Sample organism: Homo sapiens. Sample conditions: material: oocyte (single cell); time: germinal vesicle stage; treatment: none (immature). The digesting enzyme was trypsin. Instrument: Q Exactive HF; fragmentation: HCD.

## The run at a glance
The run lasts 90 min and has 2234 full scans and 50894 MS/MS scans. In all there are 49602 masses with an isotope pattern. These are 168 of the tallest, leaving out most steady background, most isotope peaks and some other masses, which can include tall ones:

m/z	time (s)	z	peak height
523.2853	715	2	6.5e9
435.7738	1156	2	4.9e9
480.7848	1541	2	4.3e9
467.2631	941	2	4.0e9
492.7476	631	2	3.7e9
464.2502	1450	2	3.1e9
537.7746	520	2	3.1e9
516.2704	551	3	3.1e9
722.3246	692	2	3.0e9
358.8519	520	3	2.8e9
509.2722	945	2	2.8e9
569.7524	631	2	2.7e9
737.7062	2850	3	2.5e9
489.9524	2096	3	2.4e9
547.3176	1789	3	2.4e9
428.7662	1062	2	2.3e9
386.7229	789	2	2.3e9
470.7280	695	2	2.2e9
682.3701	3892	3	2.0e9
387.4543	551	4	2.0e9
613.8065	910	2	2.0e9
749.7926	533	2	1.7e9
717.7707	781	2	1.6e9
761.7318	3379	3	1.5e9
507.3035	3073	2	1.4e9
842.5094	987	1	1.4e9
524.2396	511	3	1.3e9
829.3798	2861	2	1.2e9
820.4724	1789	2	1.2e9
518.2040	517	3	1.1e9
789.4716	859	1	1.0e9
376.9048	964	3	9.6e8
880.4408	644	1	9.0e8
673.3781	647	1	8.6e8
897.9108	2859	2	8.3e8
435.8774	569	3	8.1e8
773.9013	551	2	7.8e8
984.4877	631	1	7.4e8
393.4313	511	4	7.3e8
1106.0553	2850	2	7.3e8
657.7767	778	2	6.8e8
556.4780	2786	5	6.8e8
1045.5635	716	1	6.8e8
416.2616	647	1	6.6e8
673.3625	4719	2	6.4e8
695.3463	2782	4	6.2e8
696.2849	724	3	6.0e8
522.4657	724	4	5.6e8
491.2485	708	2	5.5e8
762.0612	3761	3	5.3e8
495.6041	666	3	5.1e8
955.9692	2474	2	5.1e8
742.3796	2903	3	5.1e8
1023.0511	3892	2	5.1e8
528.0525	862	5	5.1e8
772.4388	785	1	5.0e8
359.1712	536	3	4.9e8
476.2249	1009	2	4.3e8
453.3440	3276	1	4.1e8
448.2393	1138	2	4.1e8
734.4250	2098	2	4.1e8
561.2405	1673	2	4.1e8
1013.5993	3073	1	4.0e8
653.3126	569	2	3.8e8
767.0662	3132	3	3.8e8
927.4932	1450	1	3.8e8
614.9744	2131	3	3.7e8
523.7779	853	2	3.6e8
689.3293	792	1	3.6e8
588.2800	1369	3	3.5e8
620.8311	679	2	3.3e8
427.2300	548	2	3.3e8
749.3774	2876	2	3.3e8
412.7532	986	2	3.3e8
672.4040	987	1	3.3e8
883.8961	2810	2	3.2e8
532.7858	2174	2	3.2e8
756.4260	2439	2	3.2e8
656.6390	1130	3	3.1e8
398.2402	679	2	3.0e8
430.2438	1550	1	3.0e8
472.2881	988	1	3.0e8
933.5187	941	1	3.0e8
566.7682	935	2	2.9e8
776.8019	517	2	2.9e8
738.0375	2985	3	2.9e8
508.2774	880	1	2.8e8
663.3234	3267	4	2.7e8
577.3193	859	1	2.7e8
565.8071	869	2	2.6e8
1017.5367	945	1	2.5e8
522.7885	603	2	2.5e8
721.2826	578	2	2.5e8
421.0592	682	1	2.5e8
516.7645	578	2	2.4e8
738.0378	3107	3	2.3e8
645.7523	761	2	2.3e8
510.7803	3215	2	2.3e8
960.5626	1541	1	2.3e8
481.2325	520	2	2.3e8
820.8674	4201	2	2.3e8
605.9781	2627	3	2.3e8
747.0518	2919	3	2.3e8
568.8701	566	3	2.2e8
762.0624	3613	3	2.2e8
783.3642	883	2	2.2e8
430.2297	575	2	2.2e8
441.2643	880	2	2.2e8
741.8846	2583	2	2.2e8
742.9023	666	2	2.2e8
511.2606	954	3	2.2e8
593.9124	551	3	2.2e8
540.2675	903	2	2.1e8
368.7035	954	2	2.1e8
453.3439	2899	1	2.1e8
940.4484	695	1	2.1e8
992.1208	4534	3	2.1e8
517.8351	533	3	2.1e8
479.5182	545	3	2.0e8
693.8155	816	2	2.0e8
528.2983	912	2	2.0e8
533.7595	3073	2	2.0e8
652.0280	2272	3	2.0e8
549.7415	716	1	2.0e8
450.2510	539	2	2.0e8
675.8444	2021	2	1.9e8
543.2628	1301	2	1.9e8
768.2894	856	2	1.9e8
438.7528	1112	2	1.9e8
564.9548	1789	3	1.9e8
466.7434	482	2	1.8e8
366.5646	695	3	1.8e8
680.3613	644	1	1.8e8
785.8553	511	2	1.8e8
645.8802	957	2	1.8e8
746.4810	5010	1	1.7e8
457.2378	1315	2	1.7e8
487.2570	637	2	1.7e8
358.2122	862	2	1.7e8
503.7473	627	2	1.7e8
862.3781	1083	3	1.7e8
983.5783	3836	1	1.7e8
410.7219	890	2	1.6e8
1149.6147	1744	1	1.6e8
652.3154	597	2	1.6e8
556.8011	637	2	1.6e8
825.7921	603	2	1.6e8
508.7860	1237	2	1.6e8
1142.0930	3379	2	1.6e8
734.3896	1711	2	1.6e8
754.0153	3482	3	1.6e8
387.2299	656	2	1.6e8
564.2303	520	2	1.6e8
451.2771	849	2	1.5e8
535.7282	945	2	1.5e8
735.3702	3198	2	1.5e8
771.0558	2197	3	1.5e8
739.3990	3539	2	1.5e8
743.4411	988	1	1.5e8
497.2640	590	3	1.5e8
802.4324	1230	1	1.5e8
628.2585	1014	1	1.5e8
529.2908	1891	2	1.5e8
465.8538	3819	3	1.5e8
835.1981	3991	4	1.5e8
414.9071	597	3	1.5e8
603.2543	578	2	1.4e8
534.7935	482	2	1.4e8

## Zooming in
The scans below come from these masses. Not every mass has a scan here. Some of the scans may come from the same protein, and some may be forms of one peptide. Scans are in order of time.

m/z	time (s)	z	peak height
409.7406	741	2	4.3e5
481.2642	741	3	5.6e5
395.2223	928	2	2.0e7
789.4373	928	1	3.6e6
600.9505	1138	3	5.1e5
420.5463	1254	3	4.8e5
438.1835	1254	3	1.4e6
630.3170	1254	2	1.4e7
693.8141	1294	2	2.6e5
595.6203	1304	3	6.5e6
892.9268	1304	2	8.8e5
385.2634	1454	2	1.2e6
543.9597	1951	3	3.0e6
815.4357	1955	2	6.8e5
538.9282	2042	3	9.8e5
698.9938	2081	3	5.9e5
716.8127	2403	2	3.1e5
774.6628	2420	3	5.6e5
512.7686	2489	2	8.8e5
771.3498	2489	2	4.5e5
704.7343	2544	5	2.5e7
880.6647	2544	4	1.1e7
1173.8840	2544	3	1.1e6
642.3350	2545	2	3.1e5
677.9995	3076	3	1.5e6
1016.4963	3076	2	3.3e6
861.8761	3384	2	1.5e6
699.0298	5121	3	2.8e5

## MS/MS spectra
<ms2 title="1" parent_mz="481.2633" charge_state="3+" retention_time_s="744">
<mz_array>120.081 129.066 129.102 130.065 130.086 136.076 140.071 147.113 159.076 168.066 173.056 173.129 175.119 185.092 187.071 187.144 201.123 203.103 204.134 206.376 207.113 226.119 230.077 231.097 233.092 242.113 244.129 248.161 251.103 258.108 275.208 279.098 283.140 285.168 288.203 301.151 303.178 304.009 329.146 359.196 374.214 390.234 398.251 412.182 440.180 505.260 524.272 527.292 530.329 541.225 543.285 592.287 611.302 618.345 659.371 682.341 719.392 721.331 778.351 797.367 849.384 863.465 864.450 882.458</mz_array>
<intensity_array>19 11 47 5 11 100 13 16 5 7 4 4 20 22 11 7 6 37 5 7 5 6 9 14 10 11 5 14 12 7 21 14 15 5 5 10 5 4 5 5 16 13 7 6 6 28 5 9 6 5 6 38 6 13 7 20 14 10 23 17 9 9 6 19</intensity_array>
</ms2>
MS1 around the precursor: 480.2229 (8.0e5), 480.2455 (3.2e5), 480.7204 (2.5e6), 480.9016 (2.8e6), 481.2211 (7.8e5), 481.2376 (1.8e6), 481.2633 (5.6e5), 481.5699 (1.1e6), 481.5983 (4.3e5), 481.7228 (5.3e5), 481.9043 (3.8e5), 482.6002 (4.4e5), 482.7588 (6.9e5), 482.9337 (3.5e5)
Peptide call: RQLEQQEEILR
Match probability: 85%
Other possibilities: anything else (15%)
Ion assignments: 175.119 [y(1) +R]; 288.203 [y(2) +L]; 530.329 [y(4) +EI]; 659.371 [y(5) +E]; 285.168 [b(2) +RQ]; 398.251 [b(3) +L]; 527.292 [b(4) +E]

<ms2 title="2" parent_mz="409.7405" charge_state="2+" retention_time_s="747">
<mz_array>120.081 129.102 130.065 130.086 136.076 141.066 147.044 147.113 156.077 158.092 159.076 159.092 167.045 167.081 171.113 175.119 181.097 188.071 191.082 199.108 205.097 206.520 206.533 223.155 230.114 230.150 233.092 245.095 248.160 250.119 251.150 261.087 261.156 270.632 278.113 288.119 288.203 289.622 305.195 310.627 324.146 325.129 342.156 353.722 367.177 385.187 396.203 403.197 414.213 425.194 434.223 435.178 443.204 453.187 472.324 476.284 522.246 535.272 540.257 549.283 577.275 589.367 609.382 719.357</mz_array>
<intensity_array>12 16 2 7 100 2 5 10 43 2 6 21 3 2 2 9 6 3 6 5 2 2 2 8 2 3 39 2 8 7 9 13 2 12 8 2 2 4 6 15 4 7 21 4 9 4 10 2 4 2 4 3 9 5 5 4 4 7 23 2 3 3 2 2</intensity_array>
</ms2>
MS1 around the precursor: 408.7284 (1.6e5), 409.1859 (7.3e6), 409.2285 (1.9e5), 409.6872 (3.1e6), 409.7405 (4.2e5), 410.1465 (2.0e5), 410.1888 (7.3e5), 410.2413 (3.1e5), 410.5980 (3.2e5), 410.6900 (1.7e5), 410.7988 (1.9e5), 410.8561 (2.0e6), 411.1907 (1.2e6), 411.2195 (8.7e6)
Peptide call: TGAISLTR
Match probability: 70%
Other possibilities: TQVTKNK (20%)
The fragments do not clearly separate these candidates.
Ion assignments under the best match: 175.119 [y(1) +R]; 476.284 [y(4) +SLT]; 589.367 [y(5) +I]; 159.076 [b(2) +TG]; 230.114 [b(3) +A]; 158.092 [y(1)-NH3]; 141.066 [b(2)-H2O]

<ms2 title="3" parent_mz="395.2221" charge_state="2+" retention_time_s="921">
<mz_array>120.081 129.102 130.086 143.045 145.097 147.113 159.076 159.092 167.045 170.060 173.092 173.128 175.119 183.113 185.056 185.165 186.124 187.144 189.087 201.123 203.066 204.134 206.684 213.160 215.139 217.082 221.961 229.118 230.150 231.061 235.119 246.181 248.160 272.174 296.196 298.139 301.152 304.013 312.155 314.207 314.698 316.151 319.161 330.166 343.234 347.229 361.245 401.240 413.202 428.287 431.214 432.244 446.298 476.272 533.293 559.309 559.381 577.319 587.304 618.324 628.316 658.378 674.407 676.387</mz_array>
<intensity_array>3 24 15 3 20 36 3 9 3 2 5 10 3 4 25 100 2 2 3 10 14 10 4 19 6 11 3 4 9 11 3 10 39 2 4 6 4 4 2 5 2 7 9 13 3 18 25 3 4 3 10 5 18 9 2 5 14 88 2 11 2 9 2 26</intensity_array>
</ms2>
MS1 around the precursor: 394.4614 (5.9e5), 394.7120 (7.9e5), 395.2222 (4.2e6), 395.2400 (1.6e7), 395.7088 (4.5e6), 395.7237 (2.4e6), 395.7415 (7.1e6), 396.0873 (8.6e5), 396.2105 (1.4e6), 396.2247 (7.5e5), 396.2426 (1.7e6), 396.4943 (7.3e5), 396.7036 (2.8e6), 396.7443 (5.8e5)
Peptide call: DDLVTVK
Match probability: 99%
Ion assignments: 147.113 [y(1) +K]; 246.181 [y(2) +V]; 347.229 [y(3) +T]; 446.298 [y(4) +V]; 559.381 [y(5) +L]; 674.407 [y(6) +D]; 231.061 [b(2) +DD]; 129.102 [y(1)-H2O]; 130.086 [y(1)-NH3]; 428.287 [y(4)-H2O]; 215.139 [y(4)-NH3^2]; 203.066 [a(2)]; 316.151 [a(3)]
Looks chimeric with: LVTDLTK (2+, m/z 395.24): 213.160 [b(2)]; 248.160 [y(2)]; 314.207 [b(3)]; 361.245 [y(3)]; 476.272 [y(4)]; 577.319 [y(5)]; 676.387 [y(6)]

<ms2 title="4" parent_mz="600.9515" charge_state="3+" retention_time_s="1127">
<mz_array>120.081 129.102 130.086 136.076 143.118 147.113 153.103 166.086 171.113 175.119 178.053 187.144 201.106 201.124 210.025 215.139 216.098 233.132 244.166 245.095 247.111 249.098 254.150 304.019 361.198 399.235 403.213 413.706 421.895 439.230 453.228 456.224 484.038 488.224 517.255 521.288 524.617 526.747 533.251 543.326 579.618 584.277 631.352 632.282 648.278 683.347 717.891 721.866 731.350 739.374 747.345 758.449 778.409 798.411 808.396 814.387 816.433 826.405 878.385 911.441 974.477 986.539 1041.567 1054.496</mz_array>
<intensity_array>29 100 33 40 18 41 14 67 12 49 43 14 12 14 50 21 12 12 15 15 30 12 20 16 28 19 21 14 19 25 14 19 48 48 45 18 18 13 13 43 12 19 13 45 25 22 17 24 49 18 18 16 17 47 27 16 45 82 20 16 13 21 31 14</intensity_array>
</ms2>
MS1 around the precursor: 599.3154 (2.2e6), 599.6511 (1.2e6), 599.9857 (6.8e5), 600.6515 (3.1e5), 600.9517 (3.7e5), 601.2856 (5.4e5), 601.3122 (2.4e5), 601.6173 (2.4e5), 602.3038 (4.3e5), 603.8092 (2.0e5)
Peptide call: IERPGEGSPM(+15.99)VDNPMR
Match probability: 98%
Ion assignments: 175.119 [y(1) +R]; 403.213 [y(3) +PM]; 517.255 [y(4) +N]; 632.282 [y(5) +D]; 731.350 [y(6) +V]; 878.385 [y(7) +M(+15.99)]; 488.224 [y(8)^2 +P]; 399.235 [b(3) +IER]; 739.374 [b(7)]; 826.405 [b(8) +S]; 413.706 [b(8)^2]; 814.387 [y(7)-CH4SO]; 911.441 [y(8)-CH4SO]; 456.224 [y(8)-CH4SO^2]; 808.396 [b(8)-H2O]; 453.228 [b(9)-H2O^2]; 526.747 [b(10)-H2O^2]; 215.139 [a(2)]; 798.411 [a(8)]; 579.618 [precursor-CH4SO^3]

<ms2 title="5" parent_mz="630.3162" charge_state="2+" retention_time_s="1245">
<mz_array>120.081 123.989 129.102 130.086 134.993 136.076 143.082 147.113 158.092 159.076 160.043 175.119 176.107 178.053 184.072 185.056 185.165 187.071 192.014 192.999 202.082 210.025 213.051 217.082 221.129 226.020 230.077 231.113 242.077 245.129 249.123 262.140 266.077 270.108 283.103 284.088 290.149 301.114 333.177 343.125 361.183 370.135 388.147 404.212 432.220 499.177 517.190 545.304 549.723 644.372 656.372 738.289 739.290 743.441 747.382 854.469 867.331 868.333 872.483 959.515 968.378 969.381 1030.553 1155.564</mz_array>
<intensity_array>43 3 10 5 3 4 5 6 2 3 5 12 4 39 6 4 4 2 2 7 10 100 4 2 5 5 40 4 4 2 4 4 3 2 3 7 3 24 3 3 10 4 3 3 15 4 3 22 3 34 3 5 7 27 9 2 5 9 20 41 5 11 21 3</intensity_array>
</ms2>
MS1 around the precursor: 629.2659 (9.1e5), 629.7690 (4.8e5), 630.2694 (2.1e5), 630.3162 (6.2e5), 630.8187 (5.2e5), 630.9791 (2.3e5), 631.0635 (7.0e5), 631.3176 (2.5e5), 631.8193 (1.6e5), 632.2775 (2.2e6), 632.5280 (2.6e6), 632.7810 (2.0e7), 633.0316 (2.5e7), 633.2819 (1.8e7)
Peptide call: NDASEVVLAGER
Match probability: 99%
Ion assignments: 175.119 [y(1) +R]; 361.183 [y(3) +GE]; 432.220 [y(4) +A]; 545.304 [y(5) +L]; 644.372 [y(6) +V]; 743.441 [y(7) +V]; 872.483 [y(8) +E]; 959.515 [y(9) +S]; 1030.553 [y(10) +A]; 230.077 [b(2) +ND]; 301.114 [b(3) +A]; 388.147 [b(4) +S]; 517.190 [b(5) +E]; 158.092 [y(1)-NH3]; 854.469 [y(8)-H2O]; 213.051 [b(2)-NH3]; 283.103 [b(3)-H2O]; 284.088 [b(3)-NH3]; 370.135 [b(4)-H2O]; 499.177 [b(5)-H2O]; 202.082 [a(2)]; 159.076 [internal AS]; 187.071 [internal DA]; 217.082 [internal SE]

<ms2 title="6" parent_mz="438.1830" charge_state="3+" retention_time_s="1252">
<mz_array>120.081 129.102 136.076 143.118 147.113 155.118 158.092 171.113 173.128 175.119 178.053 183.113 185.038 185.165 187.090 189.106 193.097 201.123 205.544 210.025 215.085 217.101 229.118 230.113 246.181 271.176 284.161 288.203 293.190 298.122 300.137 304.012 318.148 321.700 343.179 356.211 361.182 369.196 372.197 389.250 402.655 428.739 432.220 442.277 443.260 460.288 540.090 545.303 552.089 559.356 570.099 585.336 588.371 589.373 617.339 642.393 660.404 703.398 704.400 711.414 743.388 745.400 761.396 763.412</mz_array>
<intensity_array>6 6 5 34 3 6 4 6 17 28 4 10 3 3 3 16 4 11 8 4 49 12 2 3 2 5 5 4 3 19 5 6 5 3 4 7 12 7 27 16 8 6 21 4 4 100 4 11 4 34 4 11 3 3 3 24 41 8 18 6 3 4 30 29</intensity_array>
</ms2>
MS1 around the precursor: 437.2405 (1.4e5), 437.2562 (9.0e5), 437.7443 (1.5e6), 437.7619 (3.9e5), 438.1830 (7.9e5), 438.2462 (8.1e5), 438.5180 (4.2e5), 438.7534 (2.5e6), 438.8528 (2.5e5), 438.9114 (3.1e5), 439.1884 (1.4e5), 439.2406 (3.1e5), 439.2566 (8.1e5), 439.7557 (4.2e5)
Peptide call: NDASEVVLAGER, carrying an iron(III) ion in place of three protons (+52.911 Da) at an undetermined site
Match probability: 40%
Other possibilities: anything else (60%)
Ion assignments: 175.119 [y(1) +R]; 361.182 [y(3) +GE]; 432.220 [y(4) +A]; 545.303 [y(5) +L]; 570.099 [b(5)]; 158.092 [y(1)-NH3]; 552.089 [b(5)-H2O]

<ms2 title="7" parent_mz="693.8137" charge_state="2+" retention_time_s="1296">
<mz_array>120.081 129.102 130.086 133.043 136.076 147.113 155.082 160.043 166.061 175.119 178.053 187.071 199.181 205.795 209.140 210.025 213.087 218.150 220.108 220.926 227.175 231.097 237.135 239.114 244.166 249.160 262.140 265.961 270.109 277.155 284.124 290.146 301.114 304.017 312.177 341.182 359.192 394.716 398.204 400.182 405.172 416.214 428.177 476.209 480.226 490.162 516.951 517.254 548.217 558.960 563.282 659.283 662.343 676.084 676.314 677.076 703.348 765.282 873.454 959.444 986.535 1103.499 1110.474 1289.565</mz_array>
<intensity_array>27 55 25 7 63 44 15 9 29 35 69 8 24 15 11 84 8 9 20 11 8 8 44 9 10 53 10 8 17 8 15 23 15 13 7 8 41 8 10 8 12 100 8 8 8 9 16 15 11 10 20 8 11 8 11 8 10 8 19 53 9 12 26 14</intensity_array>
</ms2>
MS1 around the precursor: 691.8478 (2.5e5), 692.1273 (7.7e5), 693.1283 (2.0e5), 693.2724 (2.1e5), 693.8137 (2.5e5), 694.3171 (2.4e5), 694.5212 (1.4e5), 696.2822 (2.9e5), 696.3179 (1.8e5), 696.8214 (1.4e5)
Peptide call: PGEGSPMVDNPMR
Match probability: 80%
Other possibilities: anything else (20%)
Ion assignments: 175.119 [y(1) +R]; 517.254 [y(4) +NPM]; 959.444 [y(8)]; 480.226 [y(8)^2]; 1103.499 [y(10) +GS]; 1289.565 [y(12) +GE]; 155.082 [b(2) +PG]; 284.124 [b(3) +E]; 428.177 [b(5) +GS]; 400.182 [a(5)]

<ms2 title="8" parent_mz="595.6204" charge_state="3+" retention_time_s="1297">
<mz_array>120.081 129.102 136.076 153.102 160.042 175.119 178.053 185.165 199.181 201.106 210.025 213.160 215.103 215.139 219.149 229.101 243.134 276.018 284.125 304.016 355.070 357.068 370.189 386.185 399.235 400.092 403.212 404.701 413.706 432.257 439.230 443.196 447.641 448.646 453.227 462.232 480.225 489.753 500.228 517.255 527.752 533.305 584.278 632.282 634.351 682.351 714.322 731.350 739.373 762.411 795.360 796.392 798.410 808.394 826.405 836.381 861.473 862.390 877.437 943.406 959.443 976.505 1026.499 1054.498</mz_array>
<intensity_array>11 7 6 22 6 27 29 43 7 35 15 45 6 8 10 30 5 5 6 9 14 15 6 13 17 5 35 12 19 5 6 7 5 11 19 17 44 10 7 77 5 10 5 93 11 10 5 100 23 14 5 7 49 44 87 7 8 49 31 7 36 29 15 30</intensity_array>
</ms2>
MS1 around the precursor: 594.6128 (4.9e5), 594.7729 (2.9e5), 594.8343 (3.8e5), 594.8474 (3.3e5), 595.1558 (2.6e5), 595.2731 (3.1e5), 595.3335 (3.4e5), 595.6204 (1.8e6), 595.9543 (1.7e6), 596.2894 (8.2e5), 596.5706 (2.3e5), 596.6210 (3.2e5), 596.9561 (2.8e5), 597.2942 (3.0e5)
Against scan 4, this peptide measures about 15.99 Da lighter. Recurring here: that scan's b(7), b(8), b(8)^2, y(1), y(3), y(4), y(5) and y(6). Shifted by that mass, divided by the ion's charge: that scan's y(7) to 862.390, y(8)^2 to 480.225.
Peptide call: IERPGEGSPMVDNPMR
Match probability: 99%
Ion assignments: 175.119 [y(1) +R]; 403.212 [y(3) +PM]; 517.255 [y(4) +N]; 632.282 [y(5) +D]; 731.350 [y(6) +V]; 862.390 [y(7) +M]; 959.443 [y(8) +P]; 480.225 [y(8)^2]; 836.381 [y(15)^2]; 243.134 [b(2) +IE]; 399.235 [b(3) +R]; 682.351 [b(6) +PGE]; 739.373 [b(7) +G]; 370.189 [b(7)^2]; 826.405 [b(8) +S]; 413.706 [b(8)^2]; 462.232 [b(9)^2 +P]; 1054.498 [b(10) +M]; 527.752 [b(10)^2]; 386.185 [y(3)-NH3]; 500.228 [y(4)-NH3]; 714.322 [y(6)-NH3]; 808.394 [b(8)-H2O]; 404.701 [b(8)-H2O^2]; 453.227 [b(9)-H2O^2]; 215.139 [a(2)]; 798.410 [a(8)]; 1026.499 [a(10)]; 201.106 [internal PM-CO]; 215.103 [internal VD]; 229.101 [internal PM]; 284.125 [internal PGE]; 443.196 [internal PMVD]

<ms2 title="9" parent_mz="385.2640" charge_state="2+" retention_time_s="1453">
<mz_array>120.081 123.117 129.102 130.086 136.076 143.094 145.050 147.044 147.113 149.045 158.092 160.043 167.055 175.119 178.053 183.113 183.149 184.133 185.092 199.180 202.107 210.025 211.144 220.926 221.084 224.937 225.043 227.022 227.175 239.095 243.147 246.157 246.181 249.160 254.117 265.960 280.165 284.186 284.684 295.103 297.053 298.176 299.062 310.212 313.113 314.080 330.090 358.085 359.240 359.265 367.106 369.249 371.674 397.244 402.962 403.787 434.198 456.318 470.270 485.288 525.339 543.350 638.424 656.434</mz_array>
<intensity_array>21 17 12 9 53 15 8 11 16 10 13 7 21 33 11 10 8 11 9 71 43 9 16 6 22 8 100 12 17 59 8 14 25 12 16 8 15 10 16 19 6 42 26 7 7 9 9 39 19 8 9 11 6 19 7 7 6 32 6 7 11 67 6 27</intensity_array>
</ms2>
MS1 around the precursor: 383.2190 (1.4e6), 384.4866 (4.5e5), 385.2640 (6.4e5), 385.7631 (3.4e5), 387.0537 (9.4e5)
Peptide call: LLSPLVK
Match probability: 40%
Other possibilities: ILSPLVK (40%); LIPSLVK (20%)
Ion assignments under the best match: 147.113 [y(1) +K]; 246.181 [y(2) +V]; 359.265 [y(3) +L]; 456.318 [y(4) +P]; 543.350 [y(5) +S]; 656.434 [y(6) +L]; 227.175 [b(2) +LL]; 129.102 [y(1)-H2O]; 130.086 [y(1)-NH3]; 525.339 [y(5)-H2O]; 638.424 [y(6)-H2O]; 199.180 [a(2)]; 280.165 [internal LSP-H2O]; 298.176 [internal LSP]; 310.212 [internal PLV]; 397.244 [internal SPLV]

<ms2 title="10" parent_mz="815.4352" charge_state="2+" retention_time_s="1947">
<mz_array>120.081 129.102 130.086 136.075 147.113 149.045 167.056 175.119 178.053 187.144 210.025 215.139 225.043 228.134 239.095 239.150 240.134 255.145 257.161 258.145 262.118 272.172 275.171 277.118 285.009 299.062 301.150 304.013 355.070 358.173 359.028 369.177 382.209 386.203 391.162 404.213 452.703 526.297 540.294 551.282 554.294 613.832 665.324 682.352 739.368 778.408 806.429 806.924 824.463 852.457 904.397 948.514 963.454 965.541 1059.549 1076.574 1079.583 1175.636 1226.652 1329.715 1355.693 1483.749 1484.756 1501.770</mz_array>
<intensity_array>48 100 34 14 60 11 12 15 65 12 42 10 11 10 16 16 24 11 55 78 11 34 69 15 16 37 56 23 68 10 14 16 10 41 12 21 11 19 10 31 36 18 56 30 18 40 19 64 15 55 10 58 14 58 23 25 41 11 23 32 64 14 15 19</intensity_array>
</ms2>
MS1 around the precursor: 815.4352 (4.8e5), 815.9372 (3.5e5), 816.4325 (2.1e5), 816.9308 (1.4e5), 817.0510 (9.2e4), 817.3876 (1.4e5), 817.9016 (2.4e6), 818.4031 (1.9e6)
Peptide call: KGDGPVQGIINFEQK
Match probability: 99%
Ion assignments: 147.113 [y(1) +K]; 275.171 [y(2) +Q]; 404.213 [y(3) +E]; 551.282 [y(4) +F]; 665.324 [y(5) +N]; 778.408 [y(6) +I]; 948.514 [y(8) +GI]; 1076.574 [y(9) +Q]; 1175.636 [y(10) +V]; 1329.715 [y(12) +GP]; 1501.770 [y(14) +GD]; 301.150 [b(3) +KGD]; 358.173 [b(4) +G]; 554.294 [b(6) +PV]; 682.352 [b(7) +Q]; 739.368 [b(8) +G]; 852.457 [b(9) +I]; 965.541 [b(10) +I]; 1079.583 [b(11) +N]; 540.294 [b(11)^2]; 1226.652 [b(12) +F]; 613.832 [b(12)^2]; 1355.693 [b(13) +E]; 1483.749 [b(14) +Q]; 129.102 [y(1)-H2O]; 130.086 [y(1)-NH3]; 257.161 [y(2)-H2O]; 258.145 [y(2)-NH3]; 386.203 [y(3)-H2O]; 1059.549 [y(9)-NH3]; 526.297 [a(6)]; 824.463 [a(9)]; 806.429 [precursor-H2O^2]; 806.924 [precursor-NH3^2]; 228.134 [internal VQ]; 262.118 [internal NF]; 277.118 [internal FE]; 369.177 [internal DGPV]; 382.209 [internal GPVQ]; 391.162 [internal NFE]; 120.081 [imm(F)]; 1484.756 [b(14) isotope]

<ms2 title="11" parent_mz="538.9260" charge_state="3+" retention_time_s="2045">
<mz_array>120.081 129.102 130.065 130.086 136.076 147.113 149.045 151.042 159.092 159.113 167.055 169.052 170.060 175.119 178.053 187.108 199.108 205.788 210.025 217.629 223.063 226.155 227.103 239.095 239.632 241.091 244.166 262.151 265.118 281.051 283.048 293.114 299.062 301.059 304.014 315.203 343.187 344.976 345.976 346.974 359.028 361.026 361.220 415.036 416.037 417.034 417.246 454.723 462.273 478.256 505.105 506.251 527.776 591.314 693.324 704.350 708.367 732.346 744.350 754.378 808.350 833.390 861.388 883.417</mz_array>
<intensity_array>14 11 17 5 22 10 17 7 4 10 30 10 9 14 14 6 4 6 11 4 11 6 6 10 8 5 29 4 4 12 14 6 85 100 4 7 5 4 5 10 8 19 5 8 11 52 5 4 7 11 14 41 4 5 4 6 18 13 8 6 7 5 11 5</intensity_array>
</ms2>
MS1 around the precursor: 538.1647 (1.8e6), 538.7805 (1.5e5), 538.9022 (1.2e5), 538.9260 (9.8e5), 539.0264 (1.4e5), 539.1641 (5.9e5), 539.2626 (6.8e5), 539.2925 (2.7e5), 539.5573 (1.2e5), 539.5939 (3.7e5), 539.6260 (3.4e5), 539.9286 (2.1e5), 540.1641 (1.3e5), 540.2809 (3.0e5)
Peptide call: RWYPEEYEFAPK
Match probability: 99%
Ion assignments: 147.113 [y(1) +K]; 244.166 [y(2) +P]; 315.203 [y(3) +A]; 462.273 [y(4) +F]; 591.314 [y(5) +E]; 754.378 [y(6) +Y]; 883.417 [y(7) +E]; 343.187 [b(2) +RW]; 506.251 [b(3) +Y]; 732.346 [b(5) +PE]; 861.388 [b(6) +E]; 129.102 [y(1)-H2O]; 130.086 [y(1)-NH3]; 226.155 [y(2)-H2O]; 478.256 [a(3)]; 704.350 [a(5)]; 833.390 [a(6)]; 120.081 [imm(F)]; 136.076 [imm(Y)]; 159.092 [imm(W)]

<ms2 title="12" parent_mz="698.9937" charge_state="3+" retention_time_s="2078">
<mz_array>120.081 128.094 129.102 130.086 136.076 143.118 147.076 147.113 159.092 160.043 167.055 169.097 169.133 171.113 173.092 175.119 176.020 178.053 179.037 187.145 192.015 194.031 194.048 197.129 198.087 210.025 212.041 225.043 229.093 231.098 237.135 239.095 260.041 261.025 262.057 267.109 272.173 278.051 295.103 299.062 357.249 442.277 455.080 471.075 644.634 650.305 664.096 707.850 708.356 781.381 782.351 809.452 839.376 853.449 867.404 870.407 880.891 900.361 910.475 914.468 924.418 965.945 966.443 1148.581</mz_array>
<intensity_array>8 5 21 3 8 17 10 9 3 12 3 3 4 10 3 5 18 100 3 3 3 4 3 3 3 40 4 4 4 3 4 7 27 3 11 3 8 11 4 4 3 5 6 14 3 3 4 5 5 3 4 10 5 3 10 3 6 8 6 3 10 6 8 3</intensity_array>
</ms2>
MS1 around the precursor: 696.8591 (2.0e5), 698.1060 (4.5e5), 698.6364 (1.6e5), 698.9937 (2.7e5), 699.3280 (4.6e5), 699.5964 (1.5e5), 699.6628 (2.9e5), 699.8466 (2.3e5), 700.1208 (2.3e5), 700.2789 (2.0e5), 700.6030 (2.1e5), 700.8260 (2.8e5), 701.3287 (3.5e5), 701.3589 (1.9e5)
Peptide call: GLTEGLHGFHVHEFGDNTAG
Match probability: 85%
Other possibilities: anything else (15%)
Ion assignments: 147.076 [y(2) +AG]; 171.113 [b(2) +GL]; 1148.581 [b(11)]; 707.850 [b(13)^2 +HE]; 781.381 [b(14)^2 +F]; 867.404 [b(16)^2 +GD]; 924.418 [b(17)^2 +N]; 839.376 [y(16)-NH3^2]; 965.945 [b(18)-H2O^2]; 966.443 [b(18)-NH3^2]; 143.118 [a(2)]; 120.081 [imm(F)]; 708.356 [b(13)^2 isotope]

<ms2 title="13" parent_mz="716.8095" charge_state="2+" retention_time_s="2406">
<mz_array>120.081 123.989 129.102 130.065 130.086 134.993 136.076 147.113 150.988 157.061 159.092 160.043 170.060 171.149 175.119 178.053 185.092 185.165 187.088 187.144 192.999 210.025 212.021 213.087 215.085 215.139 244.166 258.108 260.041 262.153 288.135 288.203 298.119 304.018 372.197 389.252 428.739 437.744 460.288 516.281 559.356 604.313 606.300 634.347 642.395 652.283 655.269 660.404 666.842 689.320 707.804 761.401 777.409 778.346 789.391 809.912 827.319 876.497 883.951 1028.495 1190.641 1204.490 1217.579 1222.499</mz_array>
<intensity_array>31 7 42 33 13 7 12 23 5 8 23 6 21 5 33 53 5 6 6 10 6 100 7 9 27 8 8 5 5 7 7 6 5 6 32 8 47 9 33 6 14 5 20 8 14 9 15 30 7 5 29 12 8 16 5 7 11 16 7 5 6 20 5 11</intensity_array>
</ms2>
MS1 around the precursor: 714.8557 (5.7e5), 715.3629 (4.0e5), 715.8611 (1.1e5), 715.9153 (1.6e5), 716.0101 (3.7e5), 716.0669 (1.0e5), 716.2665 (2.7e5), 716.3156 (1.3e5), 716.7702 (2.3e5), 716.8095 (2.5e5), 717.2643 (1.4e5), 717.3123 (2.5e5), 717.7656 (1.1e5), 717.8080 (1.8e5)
Peptide call: EQFLDGDGWTSR and a sodium ion in place of a proton (+21.982 Da), position not fixed by the fragments
Match probability: 90%
Ion assignments: 175.119 [y(1) +R]; 262.153 [y(2) +S]; 606.300 [y(5) +GWT]; 778.346 [y(7) +GD]; 652.283 [y(11)^2]; 258.108 [b(2) +EQ]; 655.269 [b(5) +FLD(+21.98)]; 827.319 [b(7) +GD]; 707.804 [precursor-H2O^2]; 120.081 [imm(F)]; 159.092 [imm(W)]

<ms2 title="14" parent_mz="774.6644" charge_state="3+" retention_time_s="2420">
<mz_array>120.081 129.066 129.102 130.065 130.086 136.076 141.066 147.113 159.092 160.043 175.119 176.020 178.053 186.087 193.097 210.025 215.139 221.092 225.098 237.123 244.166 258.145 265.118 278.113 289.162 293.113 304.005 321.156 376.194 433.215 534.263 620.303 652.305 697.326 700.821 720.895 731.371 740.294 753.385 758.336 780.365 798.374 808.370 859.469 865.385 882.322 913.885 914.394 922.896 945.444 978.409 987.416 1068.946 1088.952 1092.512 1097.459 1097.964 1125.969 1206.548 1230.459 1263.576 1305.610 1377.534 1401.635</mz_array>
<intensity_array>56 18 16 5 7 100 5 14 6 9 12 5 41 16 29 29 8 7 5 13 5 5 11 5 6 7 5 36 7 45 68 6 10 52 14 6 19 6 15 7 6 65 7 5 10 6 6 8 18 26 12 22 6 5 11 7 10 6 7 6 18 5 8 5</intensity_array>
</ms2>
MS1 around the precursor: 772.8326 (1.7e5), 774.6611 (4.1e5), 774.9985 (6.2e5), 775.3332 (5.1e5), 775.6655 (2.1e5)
Peptide call: AGGYEDDVDHGNFFTYTGSGGR
Match probability: 99%
Ion assignments: 175.119 [y(1) +R]; 289.162 [y(3) +GG]; 376.194 [y(4) +S]; 433.215 [y(5) +G]; 534.263 [y(6) +T]; 697.326 [y(7) +Y]; 798.374 [y(8) +T]; 945.444 [y(9) +F]; 1092.512 [y(10) +F]; 1206.548 [y(11) +N]; 1263.576 [y(12) +G]; 700.821 [y(13)^2 +H]; 758.336 [y(14)^2 +D]; 865.385 [y(16)^2 +DV]; 922.896 [y(17)^2 +D]; 987.416 [y(18)^2 +E]; 1068.946 [y(19)^2 +Y]; 1097.459 [y(20)^2 +G]; 1125.969 [y(21)^2 +G]; 129.066 [b(2) +AG]; 186.087 [b(3) +G]; 1230.459 [b(12)]; 1377.534 [b(13) +F]; 780.365 [y(8)-H2O]; 913.885 [y(17)-H2O^2]; 978.409 [y(18)-H2O^2]; 1088.952 [y(20)-NH3^2]; 193.097 [internal GY-CO]; 221.092 [internal GY]; 237.123 [internal TY-CO]; 265.118 [internal TY]; 278.113 [internal GGY]; 293.113 [internal YE]; 120.081 [imm(F)]; 136.076 [imm(Y)]; 914.394 [y(17)-H2O^2 isotope]; 1097.964 [y(20)^2 isotope]

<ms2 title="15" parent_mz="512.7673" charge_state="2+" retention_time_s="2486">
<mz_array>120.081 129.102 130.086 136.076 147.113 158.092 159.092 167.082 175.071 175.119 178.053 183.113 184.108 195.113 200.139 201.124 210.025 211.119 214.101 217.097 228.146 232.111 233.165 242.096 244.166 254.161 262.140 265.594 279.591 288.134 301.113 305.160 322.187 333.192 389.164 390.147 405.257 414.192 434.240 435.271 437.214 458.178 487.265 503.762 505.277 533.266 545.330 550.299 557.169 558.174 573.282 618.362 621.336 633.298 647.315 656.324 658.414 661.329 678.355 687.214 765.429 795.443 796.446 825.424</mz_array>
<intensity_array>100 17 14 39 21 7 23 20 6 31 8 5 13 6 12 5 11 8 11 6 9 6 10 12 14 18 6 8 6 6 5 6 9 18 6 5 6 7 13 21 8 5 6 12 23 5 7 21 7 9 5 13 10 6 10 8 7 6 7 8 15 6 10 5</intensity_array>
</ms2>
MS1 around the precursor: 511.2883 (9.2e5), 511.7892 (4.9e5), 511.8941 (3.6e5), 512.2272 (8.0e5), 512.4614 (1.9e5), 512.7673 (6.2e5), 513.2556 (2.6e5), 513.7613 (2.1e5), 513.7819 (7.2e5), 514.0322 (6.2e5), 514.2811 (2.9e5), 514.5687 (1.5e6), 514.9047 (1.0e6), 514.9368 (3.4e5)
Peptide call: QMFLATWK
Match probability: 99%
Ion assignments: 147.113 [y(1) +K]; 333.192 [y(2) +W]; 434.240 [y(3) +T]; 505.277 [y(4) +A]; 618.362 [y(5) +L]; 765.429 [y(6) +F]; 129.102 [y(1)-H2O]; 130.086 [y(1)-NH3]; 487.265 [y(4)-H2O]; 242.096 [b(2)-H2O]; 389.164 [b(3)-H2O]; 390.147 [b(3)-NH3]; 573.282 [b(5)-H2O]; 232.111 [a(2)]; 503.762 [precursor-H2O^2]; 120.081 [imm(F)]; 159.092 [imm(W)]
Looks chimeric with: EAFQLFDR (2+, m/z 513.25): 175.119 [y(1)]; 437.214 [y(3)]; 550.299 [y(4)]; 678.355 [y(5)]; 825.424 [y(6)]

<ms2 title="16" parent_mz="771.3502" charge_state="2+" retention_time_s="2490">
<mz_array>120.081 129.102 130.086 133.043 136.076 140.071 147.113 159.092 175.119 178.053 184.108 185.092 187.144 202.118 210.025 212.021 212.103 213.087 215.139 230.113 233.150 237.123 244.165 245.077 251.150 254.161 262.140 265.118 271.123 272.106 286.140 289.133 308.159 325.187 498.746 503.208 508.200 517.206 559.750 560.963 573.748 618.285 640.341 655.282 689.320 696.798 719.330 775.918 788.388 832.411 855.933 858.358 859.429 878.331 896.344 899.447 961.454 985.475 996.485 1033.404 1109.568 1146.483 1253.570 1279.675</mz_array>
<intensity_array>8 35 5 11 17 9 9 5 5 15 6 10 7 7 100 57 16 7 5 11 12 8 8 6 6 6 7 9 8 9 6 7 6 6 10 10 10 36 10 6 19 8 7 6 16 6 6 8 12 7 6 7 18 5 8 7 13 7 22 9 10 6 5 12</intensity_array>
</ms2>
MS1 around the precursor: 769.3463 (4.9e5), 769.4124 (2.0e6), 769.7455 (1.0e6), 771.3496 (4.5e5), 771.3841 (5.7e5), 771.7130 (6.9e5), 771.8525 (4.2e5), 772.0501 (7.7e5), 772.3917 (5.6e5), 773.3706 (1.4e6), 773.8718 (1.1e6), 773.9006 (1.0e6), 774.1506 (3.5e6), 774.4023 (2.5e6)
Peptide call: C(+57.02)KDDEFTHLYTL
Match probability: 70%
Other possibilities: anything else (30%)
Ion assignments: 233.150 [y(2) +TL]; 1253.570 [y(10)]; 289.133 [b(2) +C(+57.02)K]; 896.344 [b(7)]; 1033.404 [b(8) +H]; 517.206 [b(8)^2]; 1146.483 [b(9) +L]; 573.748 [b(9)^2]; 655.282 [b(10)^2 +Y]; 215.139 [y(2)-H2O]; 618.285 [y(10)-H2O^2]; 271.123 [b(2)-H2O]; 272.106 [b(2)-NH3]; 878.331 [b(7)-H2O]; 508.200 [b(8)-H2O^2]; 696.798 [b(11)-H2O^2]; 133.043 [a(1)]; 120.081 [imm(F)]; 136.076 [imm(Y)]

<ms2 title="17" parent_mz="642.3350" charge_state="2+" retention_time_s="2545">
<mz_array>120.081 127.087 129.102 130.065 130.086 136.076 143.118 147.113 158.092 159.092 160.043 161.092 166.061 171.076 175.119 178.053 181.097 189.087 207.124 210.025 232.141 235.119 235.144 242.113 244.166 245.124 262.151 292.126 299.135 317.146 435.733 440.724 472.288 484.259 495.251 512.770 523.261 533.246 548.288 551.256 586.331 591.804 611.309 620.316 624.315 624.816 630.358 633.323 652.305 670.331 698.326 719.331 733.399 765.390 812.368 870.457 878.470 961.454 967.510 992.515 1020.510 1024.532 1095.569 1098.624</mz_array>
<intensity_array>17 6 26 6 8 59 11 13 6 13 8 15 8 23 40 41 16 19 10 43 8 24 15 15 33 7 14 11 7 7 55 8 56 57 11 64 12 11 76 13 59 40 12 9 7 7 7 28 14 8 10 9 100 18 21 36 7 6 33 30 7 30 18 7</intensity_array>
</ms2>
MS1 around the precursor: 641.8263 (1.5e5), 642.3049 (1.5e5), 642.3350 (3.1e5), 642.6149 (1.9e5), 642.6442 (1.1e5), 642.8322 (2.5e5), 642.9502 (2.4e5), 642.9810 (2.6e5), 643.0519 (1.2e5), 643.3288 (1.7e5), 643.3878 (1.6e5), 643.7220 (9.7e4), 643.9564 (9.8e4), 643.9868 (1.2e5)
Peptide call: TSAGPHFNPLSR
Match probability: 90%
Ion assignments: 175.119 [y(1) +R]; 262.151 [y(2) +S]; 472.288 [y(4) +PL]; 586.331 [y(5) +N]; 733.399 [y(6) +F]; 870.457 [y(7) +H]; 435.733 [y(7)^2]; 967.510 [y(8) +P]; 484.259 [y(8)^2]; 1024.532 [y(9) +G]; 512.770 [y(9)^2]; 1095.569 [y(10) +A]; 548.288 [y(10)^2]; 591.804 [y(11)^2 +S]; 189.087 [b(2) +TS]; 317.146 [b(4) +AG]; 551.256 [b(6) +PH]; 698.326 [b(7) +F]; 812.368 [b(8) +N]; 158.092 [y(1)-NH3]; 245.124 [y(2)-NH3]; 171.076 [b(2)-H2O]; 242.113 [b(3)-H2O]; 299.135 [b(4)-H2O]; 533.246 [b(6)-H2O]; 161.092 [a(2)]; 523.261 [a(6)]; 670.331 [a(7)]; 633.323 [precursor-H2O^2]; 207.124 [internal PH-CO]; 235.119 [internal PH]; 120.081 [imm(F)]

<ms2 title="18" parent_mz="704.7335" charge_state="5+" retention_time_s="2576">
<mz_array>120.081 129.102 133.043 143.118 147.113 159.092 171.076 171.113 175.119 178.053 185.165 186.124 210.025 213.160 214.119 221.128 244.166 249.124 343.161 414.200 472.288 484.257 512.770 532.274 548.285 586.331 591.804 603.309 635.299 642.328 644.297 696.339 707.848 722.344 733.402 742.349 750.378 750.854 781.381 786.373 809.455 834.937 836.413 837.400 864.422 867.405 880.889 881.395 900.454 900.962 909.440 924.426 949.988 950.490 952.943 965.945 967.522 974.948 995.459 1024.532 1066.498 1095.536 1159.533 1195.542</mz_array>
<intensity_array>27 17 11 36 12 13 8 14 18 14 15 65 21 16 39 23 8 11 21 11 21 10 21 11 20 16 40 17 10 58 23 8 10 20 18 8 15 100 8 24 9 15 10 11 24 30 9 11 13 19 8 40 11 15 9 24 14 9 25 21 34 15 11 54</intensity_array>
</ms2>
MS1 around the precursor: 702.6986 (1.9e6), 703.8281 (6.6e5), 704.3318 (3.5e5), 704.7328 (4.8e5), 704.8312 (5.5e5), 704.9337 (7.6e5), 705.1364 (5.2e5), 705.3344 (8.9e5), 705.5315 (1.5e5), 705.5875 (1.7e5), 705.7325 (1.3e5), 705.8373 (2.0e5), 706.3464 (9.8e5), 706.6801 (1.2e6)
Against scan 12, this peptide measures about 1424.67 Da heavier. The peaks in common include scan 12's b(2), b(13)^2, b(14)^2, b(16)^2 and b(17)^2.
Peptide call: GLTEGLHGFHVHEFGDNTAGC(+57.02)TSAGPHFNPLSR
Match probability: 99%
Ion assignments: 175.119 [y(1) +R]; 472.288 [y(4) +PLS]; 586.331 [y(5) +N]; 733.402 [y(6) +F]; 484.257 [y(8)^2 +PH]; 1024.532 [y(9) +G]; 512.770 [y(9)^2]; 548.285 [y(10)^2 +A]; 591.804 [y(11)^2 +S]; 642.328 [y(12)^2 +T]; 722.344 [y(13)^2 +C(+57.02)]; 750.854 [y(14)^2 +G]; 786.373 [y(15)^2 +A]; 171.113 [b(2) +GL]; 707.848 [b(13)^2]; 781.381 [b(14)^2 +F]; 867.405 [b(16)^2 +GD]; 924.426 [b(17)^2 +N]; 974.948 [b(18)^2 +T]; 950.490 [y(8)-NH3]; 965.945 [b(18)-H2O^2]; 143.118 [a(2)]; 244.166 [a(3)]; 120.081 [imm(F)]; 133.043 [imm(C(cam))]

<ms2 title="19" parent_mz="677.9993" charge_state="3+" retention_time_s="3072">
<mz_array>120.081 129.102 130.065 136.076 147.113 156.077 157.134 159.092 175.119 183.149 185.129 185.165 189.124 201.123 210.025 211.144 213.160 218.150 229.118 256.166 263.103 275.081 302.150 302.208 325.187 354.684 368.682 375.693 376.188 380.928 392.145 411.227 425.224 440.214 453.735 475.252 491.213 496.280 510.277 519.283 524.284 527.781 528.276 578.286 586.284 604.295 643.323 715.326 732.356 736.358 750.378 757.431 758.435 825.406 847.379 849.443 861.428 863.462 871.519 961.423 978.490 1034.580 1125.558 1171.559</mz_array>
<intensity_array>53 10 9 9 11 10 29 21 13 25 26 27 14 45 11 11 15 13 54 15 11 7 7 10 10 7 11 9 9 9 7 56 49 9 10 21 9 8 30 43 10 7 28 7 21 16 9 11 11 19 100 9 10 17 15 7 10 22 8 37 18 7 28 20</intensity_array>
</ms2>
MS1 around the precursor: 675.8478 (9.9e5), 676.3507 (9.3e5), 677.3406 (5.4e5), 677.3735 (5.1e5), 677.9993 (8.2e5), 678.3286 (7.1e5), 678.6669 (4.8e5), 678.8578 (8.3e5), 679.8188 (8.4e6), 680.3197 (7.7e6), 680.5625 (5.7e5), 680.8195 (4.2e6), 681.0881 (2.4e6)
Peptide call: ALALNC(+57.02)FAPINDQEGAEAK
Match probability: 99%
Ion assignments: 147.113 [y(1) +K]; 218.150 [y(2) +A]; 475.252 [y(5) +GAE]; 604.295 [y(6) +E]; 732.356 [y(7) +Q]; 847.379 [y(8) +D]; 961.423 [y(9) +N]; 1171.559 [y(11) +PI]; 586.284 [y(11)^2]; 185.129 [b(2) +AL]; 256.166 [b(3) +A]; 643.323 [b(6) +LNC(+57.02)]; 861.428 [b(8) +FA]; 129.102 [y(1)-H2O]; 201.123 [y(2)-NH3]; 715.326 [y(7)-NH3]; 157.134 [a(2)]; 325.187 [internal PIN]; 440.214 [internal PIND]; 120.081 [imm(F)]
Looks chimeric with: VEFDLPEYSVR (2+, m/z 677.34): 175.119 [y(1)]; 229.118 [b(2)]; 376.188 [b(3)]; 491.213 [b(4)]; 524.284 [y(4)]; 750.378 [y(6)]; 863.462 [y(7)]; 978.490 [y(8)]; 1125.558 [y(9)]

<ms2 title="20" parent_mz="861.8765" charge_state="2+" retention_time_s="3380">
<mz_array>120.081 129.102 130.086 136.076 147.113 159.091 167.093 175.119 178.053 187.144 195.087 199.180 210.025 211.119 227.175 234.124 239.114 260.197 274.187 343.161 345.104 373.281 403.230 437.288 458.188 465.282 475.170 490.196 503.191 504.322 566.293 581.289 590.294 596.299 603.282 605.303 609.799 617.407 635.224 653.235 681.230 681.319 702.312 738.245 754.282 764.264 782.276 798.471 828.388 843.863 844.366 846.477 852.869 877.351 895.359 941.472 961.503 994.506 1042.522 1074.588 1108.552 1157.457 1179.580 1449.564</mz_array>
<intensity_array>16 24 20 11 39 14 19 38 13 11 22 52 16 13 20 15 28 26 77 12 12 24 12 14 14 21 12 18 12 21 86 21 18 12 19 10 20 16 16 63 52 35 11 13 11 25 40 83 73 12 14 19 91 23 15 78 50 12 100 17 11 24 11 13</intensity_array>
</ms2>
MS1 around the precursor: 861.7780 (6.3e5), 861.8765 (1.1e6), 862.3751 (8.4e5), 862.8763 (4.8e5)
Peptide call: (-17.03)-QMEDGHTLFDYEVR
Match probability: 99%
Ion assignments: 175.119 [y(1) +R]; 274.187 [y(2) +V]; 403.230 [y(3) +E]; 566.293 [y(4) +Y]; 681.319 [y(5) +D]; 828.388 [y(6) +F]; 941.472 [y(7) +L]; 1042.522 [y(8) +T]; 1179.580 [y(9) +H]; 590.294 [y(9)^2]; 681.230 [b(6)]; 782.276 [b(7) +T]; 895.359 [b(8) +L]; 1157.457 [b(10) +FD]; 1449.564 [b(12) +YE]; 581.289 [y(9)-H2O^2]; 609.799 [y(10)-H2O^2]; 764.264 [b(7)-H2O]; 877.351 [b(8)-H2O]; 653.235 [a(6)]; 754.282 [a(7)]; 852.869 [precursor-H2O^2]; 167.093 [internal GH-CO]; 195.087 [internal GH]; 211.119 [internal HT-CO]; 239.114 [internal HT]; 120.081 [imm(F)]; 136.076 [imm(Y)]

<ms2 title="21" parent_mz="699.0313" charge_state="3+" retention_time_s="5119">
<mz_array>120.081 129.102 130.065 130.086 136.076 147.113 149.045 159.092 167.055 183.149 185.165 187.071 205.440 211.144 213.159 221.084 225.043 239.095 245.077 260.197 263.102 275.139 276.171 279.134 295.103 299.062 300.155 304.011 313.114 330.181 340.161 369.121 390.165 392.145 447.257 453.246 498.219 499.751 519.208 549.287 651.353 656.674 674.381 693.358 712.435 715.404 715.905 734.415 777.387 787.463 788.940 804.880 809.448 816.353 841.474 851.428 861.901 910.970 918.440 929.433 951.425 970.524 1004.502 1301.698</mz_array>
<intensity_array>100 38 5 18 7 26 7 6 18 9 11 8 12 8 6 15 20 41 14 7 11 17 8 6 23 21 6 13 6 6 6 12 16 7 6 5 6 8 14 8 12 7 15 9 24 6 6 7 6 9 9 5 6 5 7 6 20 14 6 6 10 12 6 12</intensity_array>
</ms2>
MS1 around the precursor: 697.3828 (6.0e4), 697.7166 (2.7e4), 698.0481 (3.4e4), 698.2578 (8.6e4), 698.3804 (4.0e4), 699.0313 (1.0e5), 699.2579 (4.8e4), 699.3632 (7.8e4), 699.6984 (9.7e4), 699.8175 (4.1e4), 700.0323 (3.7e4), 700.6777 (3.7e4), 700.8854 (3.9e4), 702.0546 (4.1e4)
Peptide call: no peptide assigned

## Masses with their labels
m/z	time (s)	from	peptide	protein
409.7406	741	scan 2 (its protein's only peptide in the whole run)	TGAISLTR (uncertain)	CDH17, if the peptide is right (rests on one peptide)
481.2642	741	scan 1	RQLEQQEEILR	ERLEC1
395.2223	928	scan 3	DDLVTVK	DLST
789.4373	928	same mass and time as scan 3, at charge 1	DDLVTVK	DLST
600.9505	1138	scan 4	IERPGEGSPM(+15.99)VDNPMR	UHRF1
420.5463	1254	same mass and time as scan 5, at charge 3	NDASEVVLAGER	UHRF1
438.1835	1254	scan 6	NDASEVVLAGER with an iron(III) ion in place of three protons (+52.911 Da); the site is not settled (only a guess)	UHRF1, if the peptide is right
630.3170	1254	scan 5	NDASEVVLAGER	UHRF1
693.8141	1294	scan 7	PGEGSPMVDNPMR (uncertain)	UHRF1, if the peptide is right
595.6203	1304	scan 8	IERPGEGSPMVDNPMR	UHRF1
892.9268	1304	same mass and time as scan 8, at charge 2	IERPGEGSPMVDNPMR	UHRF1
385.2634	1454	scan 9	LLSPLVK (only a guess)	PPCS (or a close relative), if the peptide is right
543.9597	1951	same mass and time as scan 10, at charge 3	KGDGPVQGIINFEQK	SOD1
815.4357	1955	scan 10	KGDGPVQGIINFEQK	SOD1
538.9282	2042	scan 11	RWYPEEYEFAPK	REXO2
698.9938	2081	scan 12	GLTEGLHGFHVHEFGDNTAG	SOD1
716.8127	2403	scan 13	EQFLDGDGWTSR and a sodium ion in place of a proton (+21.982 Da), position not fixed by the fragments	CALR
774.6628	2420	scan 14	AGGYEDDVDHGNFFTYTGSGGR	UHRF1
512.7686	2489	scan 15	QMFLATWK	AP1B1
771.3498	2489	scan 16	C(+57.02)KDDEFTHLYTL (uncertain)	CALR, if the peptide is right
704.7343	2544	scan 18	GLTEGLHGFHVHEFGDNTAGC(+57.02)TSAGPHFNPLSR	SOD1
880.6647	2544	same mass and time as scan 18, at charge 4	GLTEGLHGFHVHEFGDNTAGC(+57.02)TSAGPHFNPLSR	SOD1
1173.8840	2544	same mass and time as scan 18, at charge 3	GLTEGLHGFHVHEFGDNTAGC(+57.02)TSAGPHFNPLSR	SOD1
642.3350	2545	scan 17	TSAGPHFNPLSR	SOD1
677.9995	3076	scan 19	ALALNC(+57.02)FAPINDQEGAEAK	UHRF1
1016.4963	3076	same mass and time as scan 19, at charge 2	ALALNC(+57.02)FAPINDQEGAEAK	UHRF1
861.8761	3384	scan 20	(-17.03)-QMEDGHTLFDYEVR	UHRF1
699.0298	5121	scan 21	unassigned	-

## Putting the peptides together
- Scans 4, 5, 8, 14, 19 and 20: 5 peptides of E3 ubiquitin-protein ligase UHRF1 (UHRF1, Q96T88). These scans cover residues 51-64, 280-295, 365-376, 463-484 and 507-525 of its 793 residues. Scans 6 and 7 may belong here too.
- Scans 10, 12, 17 and 18: 4 peptides of Superoxide dismutase [Cu-Zn] (SOD1, P00441). These scans cover residues 10-24 and 38-70 of its 154 residues.